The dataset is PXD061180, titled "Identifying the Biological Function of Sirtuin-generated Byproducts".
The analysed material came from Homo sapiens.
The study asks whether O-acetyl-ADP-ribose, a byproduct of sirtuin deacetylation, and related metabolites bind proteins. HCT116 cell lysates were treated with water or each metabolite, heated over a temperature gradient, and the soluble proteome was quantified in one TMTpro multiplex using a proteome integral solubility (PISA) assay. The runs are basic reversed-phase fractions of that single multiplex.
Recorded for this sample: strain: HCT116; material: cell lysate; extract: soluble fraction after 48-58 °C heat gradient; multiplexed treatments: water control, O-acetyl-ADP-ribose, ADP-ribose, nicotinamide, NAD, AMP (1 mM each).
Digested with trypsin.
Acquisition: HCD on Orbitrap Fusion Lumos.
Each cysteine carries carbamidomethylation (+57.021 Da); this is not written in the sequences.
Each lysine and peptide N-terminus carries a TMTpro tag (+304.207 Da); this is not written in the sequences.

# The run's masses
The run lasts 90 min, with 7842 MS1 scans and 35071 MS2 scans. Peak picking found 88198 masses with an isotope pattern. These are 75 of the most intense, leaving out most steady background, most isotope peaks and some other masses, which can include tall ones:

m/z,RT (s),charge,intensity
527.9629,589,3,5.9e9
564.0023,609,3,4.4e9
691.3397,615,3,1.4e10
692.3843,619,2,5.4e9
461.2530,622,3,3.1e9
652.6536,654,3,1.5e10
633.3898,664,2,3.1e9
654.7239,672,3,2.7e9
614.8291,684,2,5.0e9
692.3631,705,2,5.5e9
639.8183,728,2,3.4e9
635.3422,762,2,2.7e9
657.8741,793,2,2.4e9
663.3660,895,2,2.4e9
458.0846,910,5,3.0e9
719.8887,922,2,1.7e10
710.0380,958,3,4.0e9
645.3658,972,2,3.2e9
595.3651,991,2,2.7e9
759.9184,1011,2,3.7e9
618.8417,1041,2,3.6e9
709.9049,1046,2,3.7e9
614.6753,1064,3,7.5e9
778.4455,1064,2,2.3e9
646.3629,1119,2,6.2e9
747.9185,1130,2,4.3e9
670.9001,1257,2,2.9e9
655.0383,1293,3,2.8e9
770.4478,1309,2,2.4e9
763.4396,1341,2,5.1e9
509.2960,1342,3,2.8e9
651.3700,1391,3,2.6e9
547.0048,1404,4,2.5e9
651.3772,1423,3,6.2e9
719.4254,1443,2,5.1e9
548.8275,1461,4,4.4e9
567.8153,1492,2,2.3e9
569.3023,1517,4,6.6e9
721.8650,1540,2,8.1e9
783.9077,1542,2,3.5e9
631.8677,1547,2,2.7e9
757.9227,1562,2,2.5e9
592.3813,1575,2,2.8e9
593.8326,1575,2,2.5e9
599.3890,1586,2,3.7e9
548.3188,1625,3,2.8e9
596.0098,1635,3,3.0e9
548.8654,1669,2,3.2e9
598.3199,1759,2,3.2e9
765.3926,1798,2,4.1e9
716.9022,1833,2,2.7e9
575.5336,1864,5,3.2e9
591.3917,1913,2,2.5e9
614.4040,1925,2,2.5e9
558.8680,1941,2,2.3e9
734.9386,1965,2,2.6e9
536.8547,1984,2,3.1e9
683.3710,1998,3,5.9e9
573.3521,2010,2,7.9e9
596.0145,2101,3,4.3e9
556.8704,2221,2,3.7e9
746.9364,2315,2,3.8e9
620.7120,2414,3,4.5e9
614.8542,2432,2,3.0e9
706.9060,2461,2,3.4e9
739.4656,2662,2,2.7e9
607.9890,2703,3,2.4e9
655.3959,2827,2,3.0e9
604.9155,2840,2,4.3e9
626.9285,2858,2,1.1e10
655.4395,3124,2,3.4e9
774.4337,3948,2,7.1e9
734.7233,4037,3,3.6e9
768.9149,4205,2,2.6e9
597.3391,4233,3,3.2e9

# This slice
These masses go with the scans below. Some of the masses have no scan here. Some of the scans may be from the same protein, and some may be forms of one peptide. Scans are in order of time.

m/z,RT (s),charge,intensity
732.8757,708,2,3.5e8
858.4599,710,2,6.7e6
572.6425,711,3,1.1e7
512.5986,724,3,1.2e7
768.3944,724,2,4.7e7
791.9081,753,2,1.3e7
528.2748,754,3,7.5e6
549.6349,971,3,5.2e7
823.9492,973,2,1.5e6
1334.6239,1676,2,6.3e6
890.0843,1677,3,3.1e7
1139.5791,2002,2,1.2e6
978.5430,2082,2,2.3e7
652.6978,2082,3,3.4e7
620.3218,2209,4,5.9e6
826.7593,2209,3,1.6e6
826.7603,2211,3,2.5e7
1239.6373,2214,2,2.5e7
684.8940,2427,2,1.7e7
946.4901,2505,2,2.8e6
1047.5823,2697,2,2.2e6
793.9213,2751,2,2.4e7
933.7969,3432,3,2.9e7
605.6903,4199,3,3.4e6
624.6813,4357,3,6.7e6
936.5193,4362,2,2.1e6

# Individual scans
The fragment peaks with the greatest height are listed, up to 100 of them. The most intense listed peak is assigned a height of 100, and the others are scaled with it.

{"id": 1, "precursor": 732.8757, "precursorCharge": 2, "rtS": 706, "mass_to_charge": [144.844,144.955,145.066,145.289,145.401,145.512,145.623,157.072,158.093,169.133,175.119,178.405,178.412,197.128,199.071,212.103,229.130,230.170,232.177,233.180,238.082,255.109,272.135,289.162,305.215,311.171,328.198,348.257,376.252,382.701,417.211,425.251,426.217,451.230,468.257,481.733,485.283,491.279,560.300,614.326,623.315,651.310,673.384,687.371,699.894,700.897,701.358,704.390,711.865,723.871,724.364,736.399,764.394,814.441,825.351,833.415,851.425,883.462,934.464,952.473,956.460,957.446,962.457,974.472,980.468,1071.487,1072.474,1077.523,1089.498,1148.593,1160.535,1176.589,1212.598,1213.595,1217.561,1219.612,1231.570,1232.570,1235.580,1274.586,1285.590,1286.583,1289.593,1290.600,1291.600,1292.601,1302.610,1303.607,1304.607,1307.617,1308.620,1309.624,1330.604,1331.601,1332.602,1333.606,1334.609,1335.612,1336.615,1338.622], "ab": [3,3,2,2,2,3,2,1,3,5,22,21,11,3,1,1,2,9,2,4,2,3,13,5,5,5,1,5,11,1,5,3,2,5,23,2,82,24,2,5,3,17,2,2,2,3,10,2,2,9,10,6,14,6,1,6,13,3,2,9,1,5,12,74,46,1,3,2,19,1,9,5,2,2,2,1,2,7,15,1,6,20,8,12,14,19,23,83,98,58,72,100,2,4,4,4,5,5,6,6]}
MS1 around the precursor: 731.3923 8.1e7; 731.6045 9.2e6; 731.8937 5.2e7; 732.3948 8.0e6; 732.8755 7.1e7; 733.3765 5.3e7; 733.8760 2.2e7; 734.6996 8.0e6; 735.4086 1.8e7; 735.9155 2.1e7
Marked peaks: y1-NH3 (158.09) | y1 (175.12) | y2-NH3 (272.14) | y2 (289.16) | whole tag (305.22) | int PVN (311.17) | a1 (348.26) | b1 (376.25) | y4-NH3 (468.26) | y4 (485.28) | b2 (491.28) | y5 (614.33) | a3 (623.32) | b3 (651.31) | y6 (701.36) | precursor-H2O++ (723.87) | precursor-NH3++ (724.36) | a4 (736.40) | b4 (764.39) | y7 (814.44) | b5-H2O (833.42) | b5 (851.43) | a6 (952.47) | y8-H2O (956.46) | y8-NH3 (957.45) | b6-H2O (962.46) | y8 (974.47) | b6 (980.47) | y9-H2O (1071.49) | y9-NH3 (1072.47) | b7 (1077.52) | y9 (1089.50) | a8 (1148.59) | b8 (1176.59)
Rank 1: ADCISEPVNR (99%)

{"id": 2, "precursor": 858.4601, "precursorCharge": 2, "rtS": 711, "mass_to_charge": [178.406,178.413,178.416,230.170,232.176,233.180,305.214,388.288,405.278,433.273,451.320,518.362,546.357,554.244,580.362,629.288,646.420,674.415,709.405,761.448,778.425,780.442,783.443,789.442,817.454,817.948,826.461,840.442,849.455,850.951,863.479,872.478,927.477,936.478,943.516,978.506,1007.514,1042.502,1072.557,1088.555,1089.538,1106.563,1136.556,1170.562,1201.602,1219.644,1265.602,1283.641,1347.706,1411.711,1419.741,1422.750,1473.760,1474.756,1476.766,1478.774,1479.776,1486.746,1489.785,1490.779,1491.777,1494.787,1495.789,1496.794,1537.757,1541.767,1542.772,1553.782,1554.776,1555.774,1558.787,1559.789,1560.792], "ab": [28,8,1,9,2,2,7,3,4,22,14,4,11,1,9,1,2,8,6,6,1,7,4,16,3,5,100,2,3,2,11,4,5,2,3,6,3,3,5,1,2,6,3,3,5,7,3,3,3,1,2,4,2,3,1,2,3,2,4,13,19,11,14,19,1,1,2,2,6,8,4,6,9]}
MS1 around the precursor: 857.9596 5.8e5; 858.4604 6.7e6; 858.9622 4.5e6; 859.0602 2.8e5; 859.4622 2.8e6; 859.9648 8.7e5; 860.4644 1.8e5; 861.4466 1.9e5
Marked peaks: whole tag (305.21) | a1 (405.28) | b1 (433.27) | y1 (451.32) | a2 (518.36) | b2 (546.36) | y2 (580.36) | a3 (646.42) | b3 (674.42) | y3 (709.41) | a4 (761.45) | y4 (780.44) | b4 (789.44) | precursor-CH4SO++ (826.46) | precursor-H2O++ (849.46) | y5-CH4SO (863.48) | b5-CH4SO (872.48) | y5 (927.48) | b5 (936.48) | b6-CH4SO (943.52) | y6-CH4SO (978.51) | b6 (1007.51) | y6 (1042.50) | b7-CH4SO (1072.56) | y7-CH4SO (1106.56) | b7 (1136.56) | y7 (1170.56) | b8-CH4SO (1201.60) | y8-CH4SO (1219.64) | b8 (1265.60) | y8 (1283.64)
Rank 1: QIQDM[Oxidation]AEEK (99%)

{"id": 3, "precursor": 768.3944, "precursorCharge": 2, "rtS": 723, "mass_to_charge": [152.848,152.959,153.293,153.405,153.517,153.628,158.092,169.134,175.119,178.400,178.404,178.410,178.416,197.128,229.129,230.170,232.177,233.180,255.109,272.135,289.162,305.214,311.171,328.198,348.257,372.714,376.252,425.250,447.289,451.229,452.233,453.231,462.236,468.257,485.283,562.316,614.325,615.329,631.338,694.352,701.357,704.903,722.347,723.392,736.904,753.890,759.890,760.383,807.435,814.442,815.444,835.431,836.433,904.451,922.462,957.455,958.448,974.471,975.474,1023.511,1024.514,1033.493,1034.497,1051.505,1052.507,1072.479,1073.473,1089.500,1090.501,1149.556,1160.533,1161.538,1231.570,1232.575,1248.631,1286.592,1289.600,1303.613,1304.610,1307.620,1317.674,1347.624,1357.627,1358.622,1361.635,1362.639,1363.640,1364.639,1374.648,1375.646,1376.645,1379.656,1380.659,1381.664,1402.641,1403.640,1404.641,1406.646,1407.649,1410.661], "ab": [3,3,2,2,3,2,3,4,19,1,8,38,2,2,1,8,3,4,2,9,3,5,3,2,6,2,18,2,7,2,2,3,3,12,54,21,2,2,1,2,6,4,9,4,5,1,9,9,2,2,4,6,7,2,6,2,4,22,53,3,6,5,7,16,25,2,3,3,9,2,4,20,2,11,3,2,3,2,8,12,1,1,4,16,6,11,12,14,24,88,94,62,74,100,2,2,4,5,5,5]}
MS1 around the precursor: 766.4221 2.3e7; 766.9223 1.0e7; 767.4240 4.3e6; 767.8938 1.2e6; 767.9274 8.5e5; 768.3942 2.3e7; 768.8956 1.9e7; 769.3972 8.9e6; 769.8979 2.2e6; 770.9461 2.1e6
Relative to scan 1, this peptide measures about 71.04 Da heavier. Recurring here: scan 1's y1, y2, y4, y5, y6, y7, y8 and y9. Shifted by that mass: that scan's b2 to 562.32 (b3 here), b3 to 722.35 (b4 here), b4 to 835.43 (b5 here), b5 to 922.46 (b6 here), b6 to 1051.51 (b7 here).
Marked peaks: y1-NH3 (158.09) | y1 (175.12) | y2-NH3 (272.14) | y2 (289.16) | whole tag (305.21) | int PVN (311.17) | a1 (348.26) | b1 (376.25) | b2 (447.29) | y4-NH3 (468.26) | y4 (485.28) | b3 (562.32) | y5 (614.33) | a4 (694.35) | y6 (701.36) | b4 (722.35) | a5 (807.44) | y7 (814.44) | b5 (835.43) | b6-H2O (904.45) | b6 (922.46) | y8-NH3 (957.46) | y8 (974.47) | a7 (1023.51) | b7-H2O (1033.49) | b7 (1051.51) | y9-NH3 (1072.48) | y9 (1089.50) | y10 (1160.53)
Rank 1: AADCISEPVNR (99%)

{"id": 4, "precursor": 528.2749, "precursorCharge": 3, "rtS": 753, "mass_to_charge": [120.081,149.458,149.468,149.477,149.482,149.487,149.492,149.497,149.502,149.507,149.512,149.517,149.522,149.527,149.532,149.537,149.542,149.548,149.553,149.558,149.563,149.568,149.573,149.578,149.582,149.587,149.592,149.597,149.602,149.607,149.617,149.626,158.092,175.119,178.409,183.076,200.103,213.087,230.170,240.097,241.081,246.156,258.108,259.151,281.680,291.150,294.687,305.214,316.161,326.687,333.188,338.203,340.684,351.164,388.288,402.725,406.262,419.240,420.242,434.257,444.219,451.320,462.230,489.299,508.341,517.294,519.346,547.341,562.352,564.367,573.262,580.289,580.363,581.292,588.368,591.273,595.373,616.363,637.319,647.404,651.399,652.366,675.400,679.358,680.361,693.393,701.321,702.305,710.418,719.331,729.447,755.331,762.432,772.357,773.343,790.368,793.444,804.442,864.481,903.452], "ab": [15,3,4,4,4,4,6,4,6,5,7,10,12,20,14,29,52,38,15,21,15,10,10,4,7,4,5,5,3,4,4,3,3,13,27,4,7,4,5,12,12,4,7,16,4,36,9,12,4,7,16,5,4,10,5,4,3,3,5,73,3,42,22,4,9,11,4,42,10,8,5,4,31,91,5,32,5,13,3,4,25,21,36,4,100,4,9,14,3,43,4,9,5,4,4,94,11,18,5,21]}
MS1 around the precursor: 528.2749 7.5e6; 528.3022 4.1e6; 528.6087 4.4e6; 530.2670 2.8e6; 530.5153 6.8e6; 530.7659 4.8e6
Marked peaks: y1-NH3 (158.09) | y1 (175.12) | int AQ (200.10) | int QE-H2O (240.10) | y2 (246.16) | int QE (258.11) | whole tag (305.21) | y3-NH3 (316.16) | y3 (333.19) | y6-H2O++ (351.16) | a1 (406.26) | b1 (434.26) | y4-H2O (444.22) | y4 (462.23) | b2-CH4SO (517.29) | y5-H2O (573.26) | b2 (581.29) | y5 (591.27) | b3-CH4SO (616.36) | a3 (652.37) | b3 (680.36) | y6-H2O (701.32) | y6-NH3 (702.31) | y6 (719.33) | b4-CH4SO (729.45) | y7-H2O (772.36) | y7-NH3 (773.34) | y7 (790.37) | b4 (793.44) | b5 (864.48) | y8 (903.45)
Rank 1: EM[Oxidation]VLAQEESAR (99%)

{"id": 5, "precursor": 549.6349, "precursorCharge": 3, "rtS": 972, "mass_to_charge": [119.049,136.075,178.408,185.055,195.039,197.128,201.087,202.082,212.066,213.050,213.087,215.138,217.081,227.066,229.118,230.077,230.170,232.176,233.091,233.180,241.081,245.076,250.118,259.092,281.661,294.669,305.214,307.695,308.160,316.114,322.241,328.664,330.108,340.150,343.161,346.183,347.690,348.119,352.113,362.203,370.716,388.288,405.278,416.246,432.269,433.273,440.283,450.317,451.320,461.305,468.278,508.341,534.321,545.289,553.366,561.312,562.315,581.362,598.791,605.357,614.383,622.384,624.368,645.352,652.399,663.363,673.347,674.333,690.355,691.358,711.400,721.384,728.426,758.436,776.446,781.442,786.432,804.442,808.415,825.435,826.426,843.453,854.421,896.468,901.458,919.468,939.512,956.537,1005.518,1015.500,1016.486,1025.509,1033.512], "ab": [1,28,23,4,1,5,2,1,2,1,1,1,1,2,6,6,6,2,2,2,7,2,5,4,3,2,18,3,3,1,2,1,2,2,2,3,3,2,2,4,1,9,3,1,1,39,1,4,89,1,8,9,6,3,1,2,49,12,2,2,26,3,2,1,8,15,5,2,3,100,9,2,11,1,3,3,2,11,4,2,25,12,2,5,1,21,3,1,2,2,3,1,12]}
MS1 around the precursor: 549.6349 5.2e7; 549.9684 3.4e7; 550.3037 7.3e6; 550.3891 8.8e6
Marked peaks: immonium Y (136.08) | int DN-CO (202.08) | int ID (229.12) | int DN (230.08) | int EE-H2O (241.08) | int EE (259.09) | whole tag (305.21) | y2++ (307.70) | int IDN (343.16) | a1 (405.28) | b1 (433.27) | y1 (451.32) | a2 (534.32) | b2-NH3 (545.29) | b2 (562.32) | y2 (614.38) | a3 (663.36) | b3-H2O (673.35) | b3-NH3 (674.33) | b3 (691.36) | y3-NH3 (711.40) | y3 (728.43) | a4 (776.45) | b4-H2O (786.43) | b4 (804.44) | y4-H2O (825.44) | y4-NH3 (826.43) | y4 (843.45) | b5-H2O (901.46) | b5 (919.47) | y5-NH3 (939.51) | y5 (956.54) | a6 (1005.52) | b6-H2O (1015.50) | b6-NH3 (1016.49) | b6 (1033.51)
Rank 1: QEEIDNYK (99%)

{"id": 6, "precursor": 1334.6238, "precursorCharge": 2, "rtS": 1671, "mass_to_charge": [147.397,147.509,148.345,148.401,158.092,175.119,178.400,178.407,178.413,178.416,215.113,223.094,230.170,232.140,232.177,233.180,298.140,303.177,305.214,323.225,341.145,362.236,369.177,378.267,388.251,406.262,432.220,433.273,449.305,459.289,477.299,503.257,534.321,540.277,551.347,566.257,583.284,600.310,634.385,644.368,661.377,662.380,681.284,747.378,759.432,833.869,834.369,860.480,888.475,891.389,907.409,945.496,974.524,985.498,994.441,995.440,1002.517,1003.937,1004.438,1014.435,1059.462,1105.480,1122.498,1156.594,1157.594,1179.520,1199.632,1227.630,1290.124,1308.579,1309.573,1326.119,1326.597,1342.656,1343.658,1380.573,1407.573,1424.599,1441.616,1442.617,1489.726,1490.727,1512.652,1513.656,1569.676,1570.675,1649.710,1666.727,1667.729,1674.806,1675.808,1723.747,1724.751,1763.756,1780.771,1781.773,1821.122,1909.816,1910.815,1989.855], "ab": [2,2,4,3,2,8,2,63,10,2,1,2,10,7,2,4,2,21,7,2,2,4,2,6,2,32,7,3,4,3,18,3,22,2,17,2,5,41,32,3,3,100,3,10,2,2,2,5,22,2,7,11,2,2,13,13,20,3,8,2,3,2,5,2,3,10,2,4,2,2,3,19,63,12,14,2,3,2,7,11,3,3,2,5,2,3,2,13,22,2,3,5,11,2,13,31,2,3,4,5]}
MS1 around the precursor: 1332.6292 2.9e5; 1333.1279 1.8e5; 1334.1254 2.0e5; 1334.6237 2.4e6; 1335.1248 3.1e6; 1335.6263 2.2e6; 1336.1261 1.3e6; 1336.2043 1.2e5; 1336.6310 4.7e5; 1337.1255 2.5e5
Marked peaks: y1-NH3 (158.09) | y1 (175.12) | y2-NH3 (215.11) | y2 (232.14) | int PAE (298.14) | y3 (303.18) | whole tag (305.21) | int PEGG (341.15) | int PAEA (369.18) | a1 (378.27) | b1 (406.26) | y4 (432.22) | a2 (449.31) | b2-H2O (459.29) | b2 (477.30) | y5 (503.26) | b3 (534.32) | y6-NH3 (583.28) | y6 (600.31) | a4 (634.39) | b4-H2O (644.37) | b4 (662.38) | y7 (747.38) | b5 (759.43) | y16++ (833.87) | y16++ isotope (834.37) | a6 (860.48) | b6 (888.48) | y8 (907.41) | b7 (945.50) | a8 (974.52) | b8-NH3 (985.50) | y9 (994.44) | y9 isotope (995.44) | b8 (1002.52) | y20++ (1003.94) | y21-NH3++ (1059.46) | y10-NH3 (1105.48) | y10 (1122.50) | b10 (1156.59) | b10 isotope (1157.59) | y11 (1179.52) | a11 (1199.63) | b11 (1227.63) | y12-H2O (1308.58) | y12-NH3 (1309.57) | precursor-NH3++ (1326.12) | y12 (1326.60) | b12 (1342.66) | b12 isotope (1343.66) | y13-NH3 (1424.60) | y13 (1441.62) | y13 isotope (1442.62) | b13 (1489.73) | b13 isotope (1490.73) | y14 (1512.65) | y15 (1569.68) | y15 isotope (1570.68) | y16-NH3 (1649.71) | y16 (1666.73) | y16 isotope (1667.73) | b15 (1674.81) | b15 isotope (1675.81) | y17 (1723.75) | y18-NH3 (1763.76) | y18 (1780.77) | y19 (1909.82) | y19 isotope (1910.82) | y20-NH3 (1989.86)
Rank 1: TAGQPEGGPGADFGQSCFPAEAGR (99%)

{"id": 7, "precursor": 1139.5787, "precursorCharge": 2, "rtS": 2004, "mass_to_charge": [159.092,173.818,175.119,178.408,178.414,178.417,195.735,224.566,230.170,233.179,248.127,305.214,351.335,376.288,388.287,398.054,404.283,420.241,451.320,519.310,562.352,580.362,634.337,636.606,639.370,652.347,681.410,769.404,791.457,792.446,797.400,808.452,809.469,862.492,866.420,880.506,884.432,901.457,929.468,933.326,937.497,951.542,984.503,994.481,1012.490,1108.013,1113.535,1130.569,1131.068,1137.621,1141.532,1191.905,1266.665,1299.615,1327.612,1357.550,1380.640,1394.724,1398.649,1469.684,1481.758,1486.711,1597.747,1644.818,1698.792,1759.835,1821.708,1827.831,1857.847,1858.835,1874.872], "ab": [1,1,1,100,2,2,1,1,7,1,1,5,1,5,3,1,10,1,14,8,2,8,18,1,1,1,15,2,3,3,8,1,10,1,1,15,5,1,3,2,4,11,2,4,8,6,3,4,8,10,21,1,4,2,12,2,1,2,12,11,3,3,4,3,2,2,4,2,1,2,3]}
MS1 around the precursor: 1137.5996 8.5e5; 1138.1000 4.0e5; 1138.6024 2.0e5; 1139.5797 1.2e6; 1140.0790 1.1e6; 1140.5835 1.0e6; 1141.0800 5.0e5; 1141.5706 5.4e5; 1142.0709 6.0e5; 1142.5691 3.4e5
Marked peaks: immonium W (159.09) | whole tag (305.21) | a1 (376.29) | b1 (404.28) | y1 (451.32) | b2 (519.31) | y2-H2O (562.35) | y2 (580.36) | b3 (634.34) | y3 (681.41) | a4 (769.40) | y4-H2O (791.46) | y4-NH3 (792.45) | b4 (797.40) | y4 (809.47) | y5-H2O (862.49) | b5-H2O (866.42) | y5 (880.51) | b5 (884.43) | y6 (951.54) | b6-H2O (994.48) | b6 (1012.49) | a7 (1113.54) | precursor-H2O++ (1130.57) | precursor-NH3++ (1131.07) | y7 (1137.62) | b7 (1141.53) | y8 (1266.67) | a8 (1299.62) | b8 (1327.61) | b9-H2O (1380.64) | y9 (1394.72) | b9 (1398.65) | b10 (1469.68) | y10 (1481.76) | b11 (1597.75) | y11 (1644.82) | b12 (1698.79) | y12 (1759.84) | b13 (1827.83) | y13-NH3 (1857.85) | y13-NH3 isotope (1858.84) | y13 (1874.87)
Rank 1: VDDYSQEWAAQTEK (99%)

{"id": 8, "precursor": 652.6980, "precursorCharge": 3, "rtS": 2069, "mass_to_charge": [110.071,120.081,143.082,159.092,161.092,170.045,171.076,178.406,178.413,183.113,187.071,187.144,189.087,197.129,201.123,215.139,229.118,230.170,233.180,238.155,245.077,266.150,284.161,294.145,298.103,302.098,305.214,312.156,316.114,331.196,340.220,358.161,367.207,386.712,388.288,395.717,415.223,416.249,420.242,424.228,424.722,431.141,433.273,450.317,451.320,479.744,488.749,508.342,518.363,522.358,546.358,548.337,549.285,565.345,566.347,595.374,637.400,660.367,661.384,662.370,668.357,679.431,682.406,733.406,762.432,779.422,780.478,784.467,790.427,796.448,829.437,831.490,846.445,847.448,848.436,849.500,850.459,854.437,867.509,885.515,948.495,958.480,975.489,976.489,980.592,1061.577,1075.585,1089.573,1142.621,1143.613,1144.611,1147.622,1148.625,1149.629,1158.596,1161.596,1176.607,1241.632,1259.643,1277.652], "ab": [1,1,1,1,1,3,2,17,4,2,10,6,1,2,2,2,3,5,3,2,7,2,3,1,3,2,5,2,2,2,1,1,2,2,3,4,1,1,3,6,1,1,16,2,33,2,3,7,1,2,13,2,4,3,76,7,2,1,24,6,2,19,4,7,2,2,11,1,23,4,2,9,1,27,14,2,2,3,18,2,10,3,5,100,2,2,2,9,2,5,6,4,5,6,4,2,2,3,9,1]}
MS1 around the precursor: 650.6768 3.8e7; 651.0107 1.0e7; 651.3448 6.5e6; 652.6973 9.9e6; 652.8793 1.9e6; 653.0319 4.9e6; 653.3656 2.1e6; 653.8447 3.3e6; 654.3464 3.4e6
Marked peaks: int ST-CO (161.09) | int ST-H2O (171.08) | int IS-H2O (183.11) | int EG (187.07) | int TI-CO (187.14) | int ST (189.09) | int TI-H2O (197.13) | int IS (201.12) | int TI (215.14) | int LD (229.12) | int DE (245.08) | int EGE-H2O (298.10) | int DEG (302.10) | whole tag (305.21) | int EGE (316.11) | y3++ (340.22) | int LDE (358.16) | int DEGE (431.14) | b1 (433.27) | y1 (451.32) | a2 (518.36) | b2 (546.36) | y2-H2O (548.34) | y2 (566.35) | b3 (661.38) | y3 (679.43) | a4 (762.43) | y4 (780.48) | b4 (790.43) | b5-H2O (829.44) | b5 (847.45) | y5-H2O (849.50) | y5 (867.51) | a6 (948.50) | b6-H2O (958.48) | b6 (976.49) | y6 (980.59) | a7 (1061.58) | b7 (1089.57) | y8-NH3 (1149.63) | b8-H2O (1158.60) | b8 (1176.61) | b9-H2O (1259.64) | b9 (1277.65)
Rank 1: QLDEGEISTIDK (99%)

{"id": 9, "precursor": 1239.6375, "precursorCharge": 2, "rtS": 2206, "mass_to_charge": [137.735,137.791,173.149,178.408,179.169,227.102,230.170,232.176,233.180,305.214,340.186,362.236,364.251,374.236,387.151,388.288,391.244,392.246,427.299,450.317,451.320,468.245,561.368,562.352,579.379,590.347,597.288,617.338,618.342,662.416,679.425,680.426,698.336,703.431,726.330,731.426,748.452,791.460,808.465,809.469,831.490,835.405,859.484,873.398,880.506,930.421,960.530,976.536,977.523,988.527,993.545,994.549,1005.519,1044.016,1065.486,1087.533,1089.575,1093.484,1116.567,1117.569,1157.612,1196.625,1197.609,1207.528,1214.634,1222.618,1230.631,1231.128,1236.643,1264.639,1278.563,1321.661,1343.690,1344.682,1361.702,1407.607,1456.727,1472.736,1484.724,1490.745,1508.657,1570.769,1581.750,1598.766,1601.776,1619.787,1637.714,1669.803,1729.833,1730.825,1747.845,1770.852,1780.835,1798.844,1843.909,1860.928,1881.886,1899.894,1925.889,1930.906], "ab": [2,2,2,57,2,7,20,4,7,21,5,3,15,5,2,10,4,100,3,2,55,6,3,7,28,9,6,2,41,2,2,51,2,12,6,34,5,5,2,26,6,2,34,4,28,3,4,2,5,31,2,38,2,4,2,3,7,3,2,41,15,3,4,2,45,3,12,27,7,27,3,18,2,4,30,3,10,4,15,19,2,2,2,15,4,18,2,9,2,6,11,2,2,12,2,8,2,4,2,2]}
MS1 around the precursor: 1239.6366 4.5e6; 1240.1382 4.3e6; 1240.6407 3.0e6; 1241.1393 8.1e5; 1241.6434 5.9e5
Marked peaks: int PE (227.10) | whole tag (305.21) | int PEL (340.19) | a1 (364.25) | int QEE (387.15) | b1 (392.25) | y1 (451.32) | int PELQ (468.25) | y2-H2O (561.37) | y2-NH3 (562.35) | y2 (579.38) | a3 (590.35) | int PELQE (597.29) | b3 (618.34) | y3-H2O (662.42) | y3 (680.43) | a4 (703.43) | int PELQEE (726.33) | b4 (731.43) | y4-H2O (791.46) | y4 (809.47) | a5 (831.49) | b5 (859.48) | y5 (880.51) | a6 (960.53) | y6-H2O (976.54) | y6-NH3 (977.52) | b6 (988.53) | y6 (994.55) | y15++ (1044.02) | a7 (1089.58) | b7 (1117.57) | y7 (1157.61) | y8-H2O (1196.63) | y8-NH3 (1197.61) | y8 (1214.63) | precursor-H2O++ (1230.63) | precursor-NH3++ (1231.13) | a8 (1236.64) | b8 (1264.64) | b9 (1321.66) | y9-H2O (1343.69) | y9-NH3 (1344.68) | y9 (1361.70) | a10 (1456.73) | y10-H2O (1472.74) | b10 (1484.72) | y10 (1490.75) | a11 (1570.77) | b11-NH3 (1581.75) | b11 (1598.77) | y11-H2O (1601.78) | y11 (1619.79) | b12 (1669.80) | y12-H2O (1729.83) | y12-NH3 (1730.83) | y12 (1747.85) | a13 (1770.85) | b13-H2O (1780.84) | b13 (1798.84) | y13-NH3 (1843.91) | y13 (1860.93) | b14-H2O (1881.89) | b14 (1899.89)
Rank 1: SPELQEEFGYNAETQK (99%)

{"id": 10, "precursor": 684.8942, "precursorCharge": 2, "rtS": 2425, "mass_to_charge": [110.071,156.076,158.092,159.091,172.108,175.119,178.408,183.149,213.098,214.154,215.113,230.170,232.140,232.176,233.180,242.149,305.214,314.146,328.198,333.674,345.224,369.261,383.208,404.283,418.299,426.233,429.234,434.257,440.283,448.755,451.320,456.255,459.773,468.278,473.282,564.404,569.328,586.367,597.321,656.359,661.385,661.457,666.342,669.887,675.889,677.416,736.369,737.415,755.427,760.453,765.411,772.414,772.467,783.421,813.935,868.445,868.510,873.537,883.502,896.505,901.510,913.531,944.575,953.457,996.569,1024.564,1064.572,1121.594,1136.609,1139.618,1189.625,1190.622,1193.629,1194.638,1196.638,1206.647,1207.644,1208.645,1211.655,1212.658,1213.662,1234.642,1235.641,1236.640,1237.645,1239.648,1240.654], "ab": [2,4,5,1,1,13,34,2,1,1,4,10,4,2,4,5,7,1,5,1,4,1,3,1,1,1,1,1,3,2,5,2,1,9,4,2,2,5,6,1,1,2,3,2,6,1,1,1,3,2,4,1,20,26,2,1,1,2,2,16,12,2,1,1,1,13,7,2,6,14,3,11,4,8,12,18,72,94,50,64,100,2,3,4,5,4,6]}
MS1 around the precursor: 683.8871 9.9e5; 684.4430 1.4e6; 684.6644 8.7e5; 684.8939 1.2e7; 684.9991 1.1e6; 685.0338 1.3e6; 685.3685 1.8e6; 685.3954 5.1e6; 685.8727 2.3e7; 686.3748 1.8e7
Marked peaks: y1-NH3 (158.09) | y1 (175.12) | y2-NH3 (215.11) | y2 (232.14) | whole tag (305.21) | y3-NH3 (328.20) | y3 (345.22) | int ESVL (429.23) | a1 (440.28) | y4-NH3 (456.26) | b1 (468.28) | y4 (473.28) | a2 (569.33) | y5 (586.37) | b2 (597.32) | a3 (656.36) | b3-H2O (666.34) | precursor-H2O++ (675.89) | a4 (755.43) | b4-H2O (765.41) | y7 (772.47) | b4 (783.42) | a5 (868.51) | y8-H2O (883.50) | b5 (896.51) | y8 (901.51) | a6 (996.57) | b6 (1024.56)
Rank 1: YESVLQLGR (99%)

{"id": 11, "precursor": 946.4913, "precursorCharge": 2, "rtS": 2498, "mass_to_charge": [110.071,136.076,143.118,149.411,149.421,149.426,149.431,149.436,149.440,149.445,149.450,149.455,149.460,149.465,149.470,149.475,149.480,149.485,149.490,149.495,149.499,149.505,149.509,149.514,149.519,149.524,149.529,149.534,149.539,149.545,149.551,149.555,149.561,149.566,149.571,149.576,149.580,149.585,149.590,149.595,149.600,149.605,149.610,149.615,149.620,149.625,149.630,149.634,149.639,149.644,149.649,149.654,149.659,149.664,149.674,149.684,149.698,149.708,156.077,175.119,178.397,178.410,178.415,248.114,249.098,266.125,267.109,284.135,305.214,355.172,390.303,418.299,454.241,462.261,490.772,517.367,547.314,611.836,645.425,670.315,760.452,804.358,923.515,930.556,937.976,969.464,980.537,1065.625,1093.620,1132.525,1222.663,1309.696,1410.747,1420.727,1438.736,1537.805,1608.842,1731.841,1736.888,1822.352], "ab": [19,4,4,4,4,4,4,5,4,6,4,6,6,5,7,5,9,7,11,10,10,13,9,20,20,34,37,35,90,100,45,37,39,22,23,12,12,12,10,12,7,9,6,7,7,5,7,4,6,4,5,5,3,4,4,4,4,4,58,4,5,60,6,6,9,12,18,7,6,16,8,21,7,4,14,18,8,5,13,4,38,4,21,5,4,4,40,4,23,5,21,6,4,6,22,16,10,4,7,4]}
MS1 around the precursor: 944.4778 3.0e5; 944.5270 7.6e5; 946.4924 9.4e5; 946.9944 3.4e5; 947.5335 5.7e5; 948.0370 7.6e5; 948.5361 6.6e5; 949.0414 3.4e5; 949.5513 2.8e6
Marked peaks: immonium H (110.07) | immonium Y (136.08) | y1 (156.08) | y2-H2O (266.13) | y2-NH3 (267.11) | y2 (284.14) | whole tag (305.21) | y3 (355.17) | a1 (390.30) | b1 (418.30) | y4 (454.24) | b2 (517.37) | b3 (645.43) | y6 (670.32) | b4 (760.45) | b5 (923.52) | precursor-NH3++ (937.98) | y9 (969.46) | b6 (980.54) | a7 (1065.63) | b7 (1093.62) | y10 (1132.53) | b8 (1222.66) | b9 (1309.70) | a10 (1410.75) | b10-H2O (1420.73) | b10 (1438.74) | b11 (1537.81) | b12 (1608.84) | b13 (1736.89)
Rank 1: LVQDYGLESEVAQH (99%)

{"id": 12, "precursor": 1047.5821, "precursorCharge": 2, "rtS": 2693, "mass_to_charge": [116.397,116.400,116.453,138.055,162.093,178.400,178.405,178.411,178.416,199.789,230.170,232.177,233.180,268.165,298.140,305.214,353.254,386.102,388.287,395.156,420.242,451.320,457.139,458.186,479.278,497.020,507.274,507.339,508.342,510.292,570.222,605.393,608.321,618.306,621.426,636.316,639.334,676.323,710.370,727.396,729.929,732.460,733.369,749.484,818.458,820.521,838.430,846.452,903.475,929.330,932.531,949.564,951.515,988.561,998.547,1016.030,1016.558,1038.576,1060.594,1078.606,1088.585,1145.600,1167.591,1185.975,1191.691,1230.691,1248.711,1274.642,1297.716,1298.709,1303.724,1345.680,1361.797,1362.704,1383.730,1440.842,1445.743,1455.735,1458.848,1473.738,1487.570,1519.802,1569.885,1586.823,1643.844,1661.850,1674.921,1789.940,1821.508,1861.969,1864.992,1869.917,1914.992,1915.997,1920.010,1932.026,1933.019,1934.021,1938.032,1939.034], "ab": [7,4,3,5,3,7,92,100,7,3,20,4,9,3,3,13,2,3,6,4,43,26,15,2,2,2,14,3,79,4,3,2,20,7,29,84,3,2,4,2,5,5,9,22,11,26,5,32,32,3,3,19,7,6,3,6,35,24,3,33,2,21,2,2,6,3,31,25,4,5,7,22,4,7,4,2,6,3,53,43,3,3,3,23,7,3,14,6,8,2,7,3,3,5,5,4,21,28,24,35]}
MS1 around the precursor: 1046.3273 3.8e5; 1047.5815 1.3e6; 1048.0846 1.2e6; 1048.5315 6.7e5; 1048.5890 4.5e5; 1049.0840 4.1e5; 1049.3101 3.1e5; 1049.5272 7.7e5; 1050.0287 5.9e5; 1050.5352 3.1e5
Marked peaks: int PLG (268.17) | whole tag (305.21) | b1 (420.24) | y1 (451.32) | int EEAQ (458.19) | a2 (479.28) | b2 (507.27) | y2 (508.34) | int PLGIE (510.29) | a3 (608.32) | b3-H2O (618.31) | y3 (621.43) | b3 (636.32) | int PLGIEE (639.33) | y11++ (729.93) | y4-NH3 (732.46) | b4 (733.37) | y4 (749.48) | a5 (818.46) | y5 (820.52) | b5 (846.45) | b6 (903.48) | y6-NH3 (932.53) | y6 (949.56) | a7 (988.56) | b7-H2O (998.55) | b7 (1016.56) | precursor-H2O++ (1038.58) | y7-H2O (1060.59) | y7 (1078.61) | b8 (1145.60) | y8 (1191.69) | y9-H2O (1230.69) | y9 (1248.71) | b9 (1274.64) | b10 (1345.68) | y10 (1361.80) | y11-H2O (1440.84) | a11 (1445.74) | b11-H2O (1455.74) | y11 (1458.85) | b11 (1473.74) | y12-H2O (1569.89) | b12 (1586.82) | b13 (1643.84) | y13 (1674.92)
Rank 1: DSEPLGIEEAQIGK (99%)

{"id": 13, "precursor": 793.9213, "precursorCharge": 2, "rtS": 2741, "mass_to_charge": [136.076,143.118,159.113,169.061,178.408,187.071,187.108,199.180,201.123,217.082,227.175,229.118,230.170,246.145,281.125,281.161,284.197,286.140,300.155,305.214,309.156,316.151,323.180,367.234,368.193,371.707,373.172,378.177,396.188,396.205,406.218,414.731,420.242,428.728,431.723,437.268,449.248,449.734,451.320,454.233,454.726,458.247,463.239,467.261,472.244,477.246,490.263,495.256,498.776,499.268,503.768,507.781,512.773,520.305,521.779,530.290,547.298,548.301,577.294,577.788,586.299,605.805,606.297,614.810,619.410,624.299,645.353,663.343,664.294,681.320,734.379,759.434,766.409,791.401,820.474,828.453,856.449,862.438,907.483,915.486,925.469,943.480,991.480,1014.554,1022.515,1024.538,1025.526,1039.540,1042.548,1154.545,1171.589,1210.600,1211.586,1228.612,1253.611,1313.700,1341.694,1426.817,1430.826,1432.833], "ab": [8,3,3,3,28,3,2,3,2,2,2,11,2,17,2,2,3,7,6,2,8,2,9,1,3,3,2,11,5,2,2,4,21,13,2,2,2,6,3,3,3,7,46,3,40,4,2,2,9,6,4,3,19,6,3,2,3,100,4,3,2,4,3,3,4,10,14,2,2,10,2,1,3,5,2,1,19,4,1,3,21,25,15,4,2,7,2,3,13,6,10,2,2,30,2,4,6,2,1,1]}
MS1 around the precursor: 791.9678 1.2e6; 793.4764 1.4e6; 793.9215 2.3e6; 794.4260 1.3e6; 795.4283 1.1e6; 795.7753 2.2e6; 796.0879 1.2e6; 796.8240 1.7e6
Marked peaks: -
Rank 1: no reliable match

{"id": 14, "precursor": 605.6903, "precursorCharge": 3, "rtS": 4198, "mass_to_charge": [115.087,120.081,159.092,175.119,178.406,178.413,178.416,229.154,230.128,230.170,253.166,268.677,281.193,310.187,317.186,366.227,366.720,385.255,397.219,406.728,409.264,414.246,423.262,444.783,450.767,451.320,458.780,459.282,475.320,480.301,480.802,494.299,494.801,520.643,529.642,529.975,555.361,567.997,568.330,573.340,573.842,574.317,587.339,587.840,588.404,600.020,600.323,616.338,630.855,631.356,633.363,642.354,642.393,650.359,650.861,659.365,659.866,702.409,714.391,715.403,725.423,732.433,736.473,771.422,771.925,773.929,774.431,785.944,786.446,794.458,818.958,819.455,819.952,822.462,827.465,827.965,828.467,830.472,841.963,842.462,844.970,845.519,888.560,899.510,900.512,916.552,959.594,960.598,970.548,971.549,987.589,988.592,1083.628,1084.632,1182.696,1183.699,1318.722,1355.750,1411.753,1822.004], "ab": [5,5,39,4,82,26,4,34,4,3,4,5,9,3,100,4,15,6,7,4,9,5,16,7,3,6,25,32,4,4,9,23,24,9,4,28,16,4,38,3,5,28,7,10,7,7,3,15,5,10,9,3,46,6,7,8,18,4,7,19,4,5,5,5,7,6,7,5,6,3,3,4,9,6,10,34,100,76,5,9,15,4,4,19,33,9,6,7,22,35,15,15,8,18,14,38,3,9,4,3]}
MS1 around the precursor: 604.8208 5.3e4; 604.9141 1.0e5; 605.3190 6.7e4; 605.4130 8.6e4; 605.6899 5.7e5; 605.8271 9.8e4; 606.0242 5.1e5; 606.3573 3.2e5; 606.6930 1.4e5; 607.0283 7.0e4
Marked peaks: immonium W (159.09) | y2 (229.15) | b3++ (317.19) | b4++ (366.72) | y3 (385.26) | int SGIR (414.25) | b5++ (423.26) | b6++ (458.78) | b7++ (494.30) | b7++ isotope (494.80) | y5 (555.36) | b8++ (587.34) | precursor-NH3+++ (600.02) | b3-NH3 (616.34) | b9++ (630.86) | b3 (633.36) | y6 (642.39) | b10-H2O++ (650.36) | b10-H2O++ isotope (650.86) | b10++ (659.37) | b4-NH3 (715.40) | b4 (732.43) | y7 (828.47) | b5 (845.52) | a6 (888.56) | y8 (899.51) | b6 (916.55) | a7 (959.59) | a7 isotope (960.60) | y9 (970.55) | b7 (987.59) | b7 isotope (988.59) | y10 (1083.63) | y11 (1182.70)
Rank 1: RGDVLAAWSGIRPL (99%)

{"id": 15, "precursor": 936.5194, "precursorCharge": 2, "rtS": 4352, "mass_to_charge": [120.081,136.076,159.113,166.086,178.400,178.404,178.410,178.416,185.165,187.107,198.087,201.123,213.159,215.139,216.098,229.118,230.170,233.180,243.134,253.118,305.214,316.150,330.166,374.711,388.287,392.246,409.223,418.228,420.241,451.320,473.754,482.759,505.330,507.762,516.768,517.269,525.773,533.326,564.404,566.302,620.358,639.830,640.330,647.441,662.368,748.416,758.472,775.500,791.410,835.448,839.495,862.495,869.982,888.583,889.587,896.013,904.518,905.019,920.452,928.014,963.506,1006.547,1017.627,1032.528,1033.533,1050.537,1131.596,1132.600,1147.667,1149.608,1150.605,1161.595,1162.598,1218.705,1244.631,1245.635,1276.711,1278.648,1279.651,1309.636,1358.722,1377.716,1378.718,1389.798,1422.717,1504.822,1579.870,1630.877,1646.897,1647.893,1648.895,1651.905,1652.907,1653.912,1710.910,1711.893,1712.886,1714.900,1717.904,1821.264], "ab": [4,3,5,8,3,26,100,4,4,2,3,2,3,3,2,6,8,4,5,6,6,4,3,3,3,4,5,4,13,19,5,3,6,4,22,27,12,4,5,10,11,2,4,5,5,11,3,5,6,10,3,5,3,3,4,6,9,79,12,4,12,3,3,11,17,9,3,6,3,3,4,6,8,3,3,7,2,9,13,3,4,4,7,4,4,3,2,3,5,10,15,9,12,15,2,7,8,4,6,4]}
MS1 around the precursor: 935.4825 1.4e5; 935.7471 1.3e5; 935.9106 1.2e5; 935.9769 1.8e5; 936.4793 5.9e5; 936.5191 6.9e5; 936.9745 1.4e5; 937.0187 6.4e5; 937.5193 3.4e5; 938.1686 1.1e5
Marked peaks: whole tag (305.21) | a1 (392.25) | b1 (420.24) | y1 (451.32) | a2 (505.33) | b2 (533.33) | y2 (564.40) | y3-CH4SO (647.44) | b3 (662.37) | y4-CH4SO (775.50) | b4 (791.41) | y4 (839.50) | y5-CH4SO (888.58) | precursor-CH4SO++ (904.52) | b5 (920.45) | y6-CH4SO (1017.63) | b6 (1033.53) | b7 (1161.60) | b7 isotope (1162.60) | b8-CH4SO (1244.63)
Rank 1: DLEEEIQM[Oxidation]LK (90%)

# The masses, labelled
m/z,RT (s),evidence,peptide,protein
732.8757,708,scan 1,ADCISEPVNR,GPD2
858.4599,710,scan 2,QIQDM[Oxidation]AEEK,ERC1
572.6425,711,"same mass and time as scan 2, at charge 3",QIQDM[Oxidation]AEEK,ERC1
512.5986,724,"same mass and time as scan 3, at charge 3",AADCISEPVNR,GPD2
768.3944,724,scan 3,AADCISEPVNR,GPD2
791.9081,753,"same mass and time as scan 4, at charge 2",EM[Oxidation]VLAQEESAR,ERC1
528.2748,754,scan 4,EM[Oxidation]VLAQEESAR,ERC1
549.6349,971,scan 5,QEEIDNYK,ERC1
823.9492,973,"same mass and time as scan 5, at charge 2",QEEIDNYK,ERC1
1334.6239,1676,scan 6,TAGQPEGGPGADFGQSCFPAEAGR,USP10
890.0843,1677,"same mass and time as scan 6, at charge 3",TAGQPEGGPGADFGQSCFPAEAGR,USP10
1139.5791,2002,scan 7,VDDYSQEWAAQTEK,POLR1A
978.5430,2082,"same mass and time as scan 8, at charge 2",QLDEGEISTIDK,P4HA1
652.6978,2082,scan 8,QLDEGEISTIDK,P4HA1
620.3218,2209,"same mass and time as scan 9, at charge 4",SPELQEEFGYNAETQK,ARFIP2
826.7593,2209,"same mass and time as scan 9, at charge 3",SPELQEEFGYNAETQK,ARFIP2
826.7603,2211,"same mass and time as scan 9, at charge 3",SPELQEEFGYNAETQK,ARFIP2
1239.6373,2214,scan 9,SPELQEEFGYNAETQK,ARFIP2
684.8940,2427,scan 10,YESVLQLGR,ARFIP2
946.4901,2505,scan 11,LVQDYGLESEVAQH,GPD2
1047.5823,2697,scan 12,DSEPLGIEEAQIGK,POLR1A
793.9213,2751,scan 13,unknown,-
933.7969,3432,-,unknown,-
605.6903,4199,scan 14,RGDVLAAWSGIRPL,GPD2
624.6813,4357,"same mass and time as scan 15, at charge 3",DLEEEIQM[Oxidation]LK,ERC1
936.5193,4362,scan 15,DLEEEIQM[Oxidation]LK,ERC1

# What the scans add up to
- Scans 1, 3, 11 and 14: 4 peptides of Glycerol-3-phosphate dehydrogenase, mitochondrial (GPD2, P43304). These scans cover residues 42-52, 391-404 and 483-496 of its 727 residues.
- Scans 2, 4, 5 and 15: 4 peptides of ELKS/Rab6-interacting/CAST family member 1 (ERC1, Q8IUD2). These scans cover residues 400-409, 544-552, 644-651 and 857-867 of its 1116 residues.
- Scans 7 and 12: 2 peptides of DNA-directed RNA polymerase I subunit RPA1 (POLR1A, O95602). These scans cover residues 239-252 and 1167-1180 of its 1720 residues.
- Scans 9 and 10: 2 peptides of Arfaptin-2 (ARFIP2, P53365). These scans cover residues 140-148 and 175-190 of its 341 residues.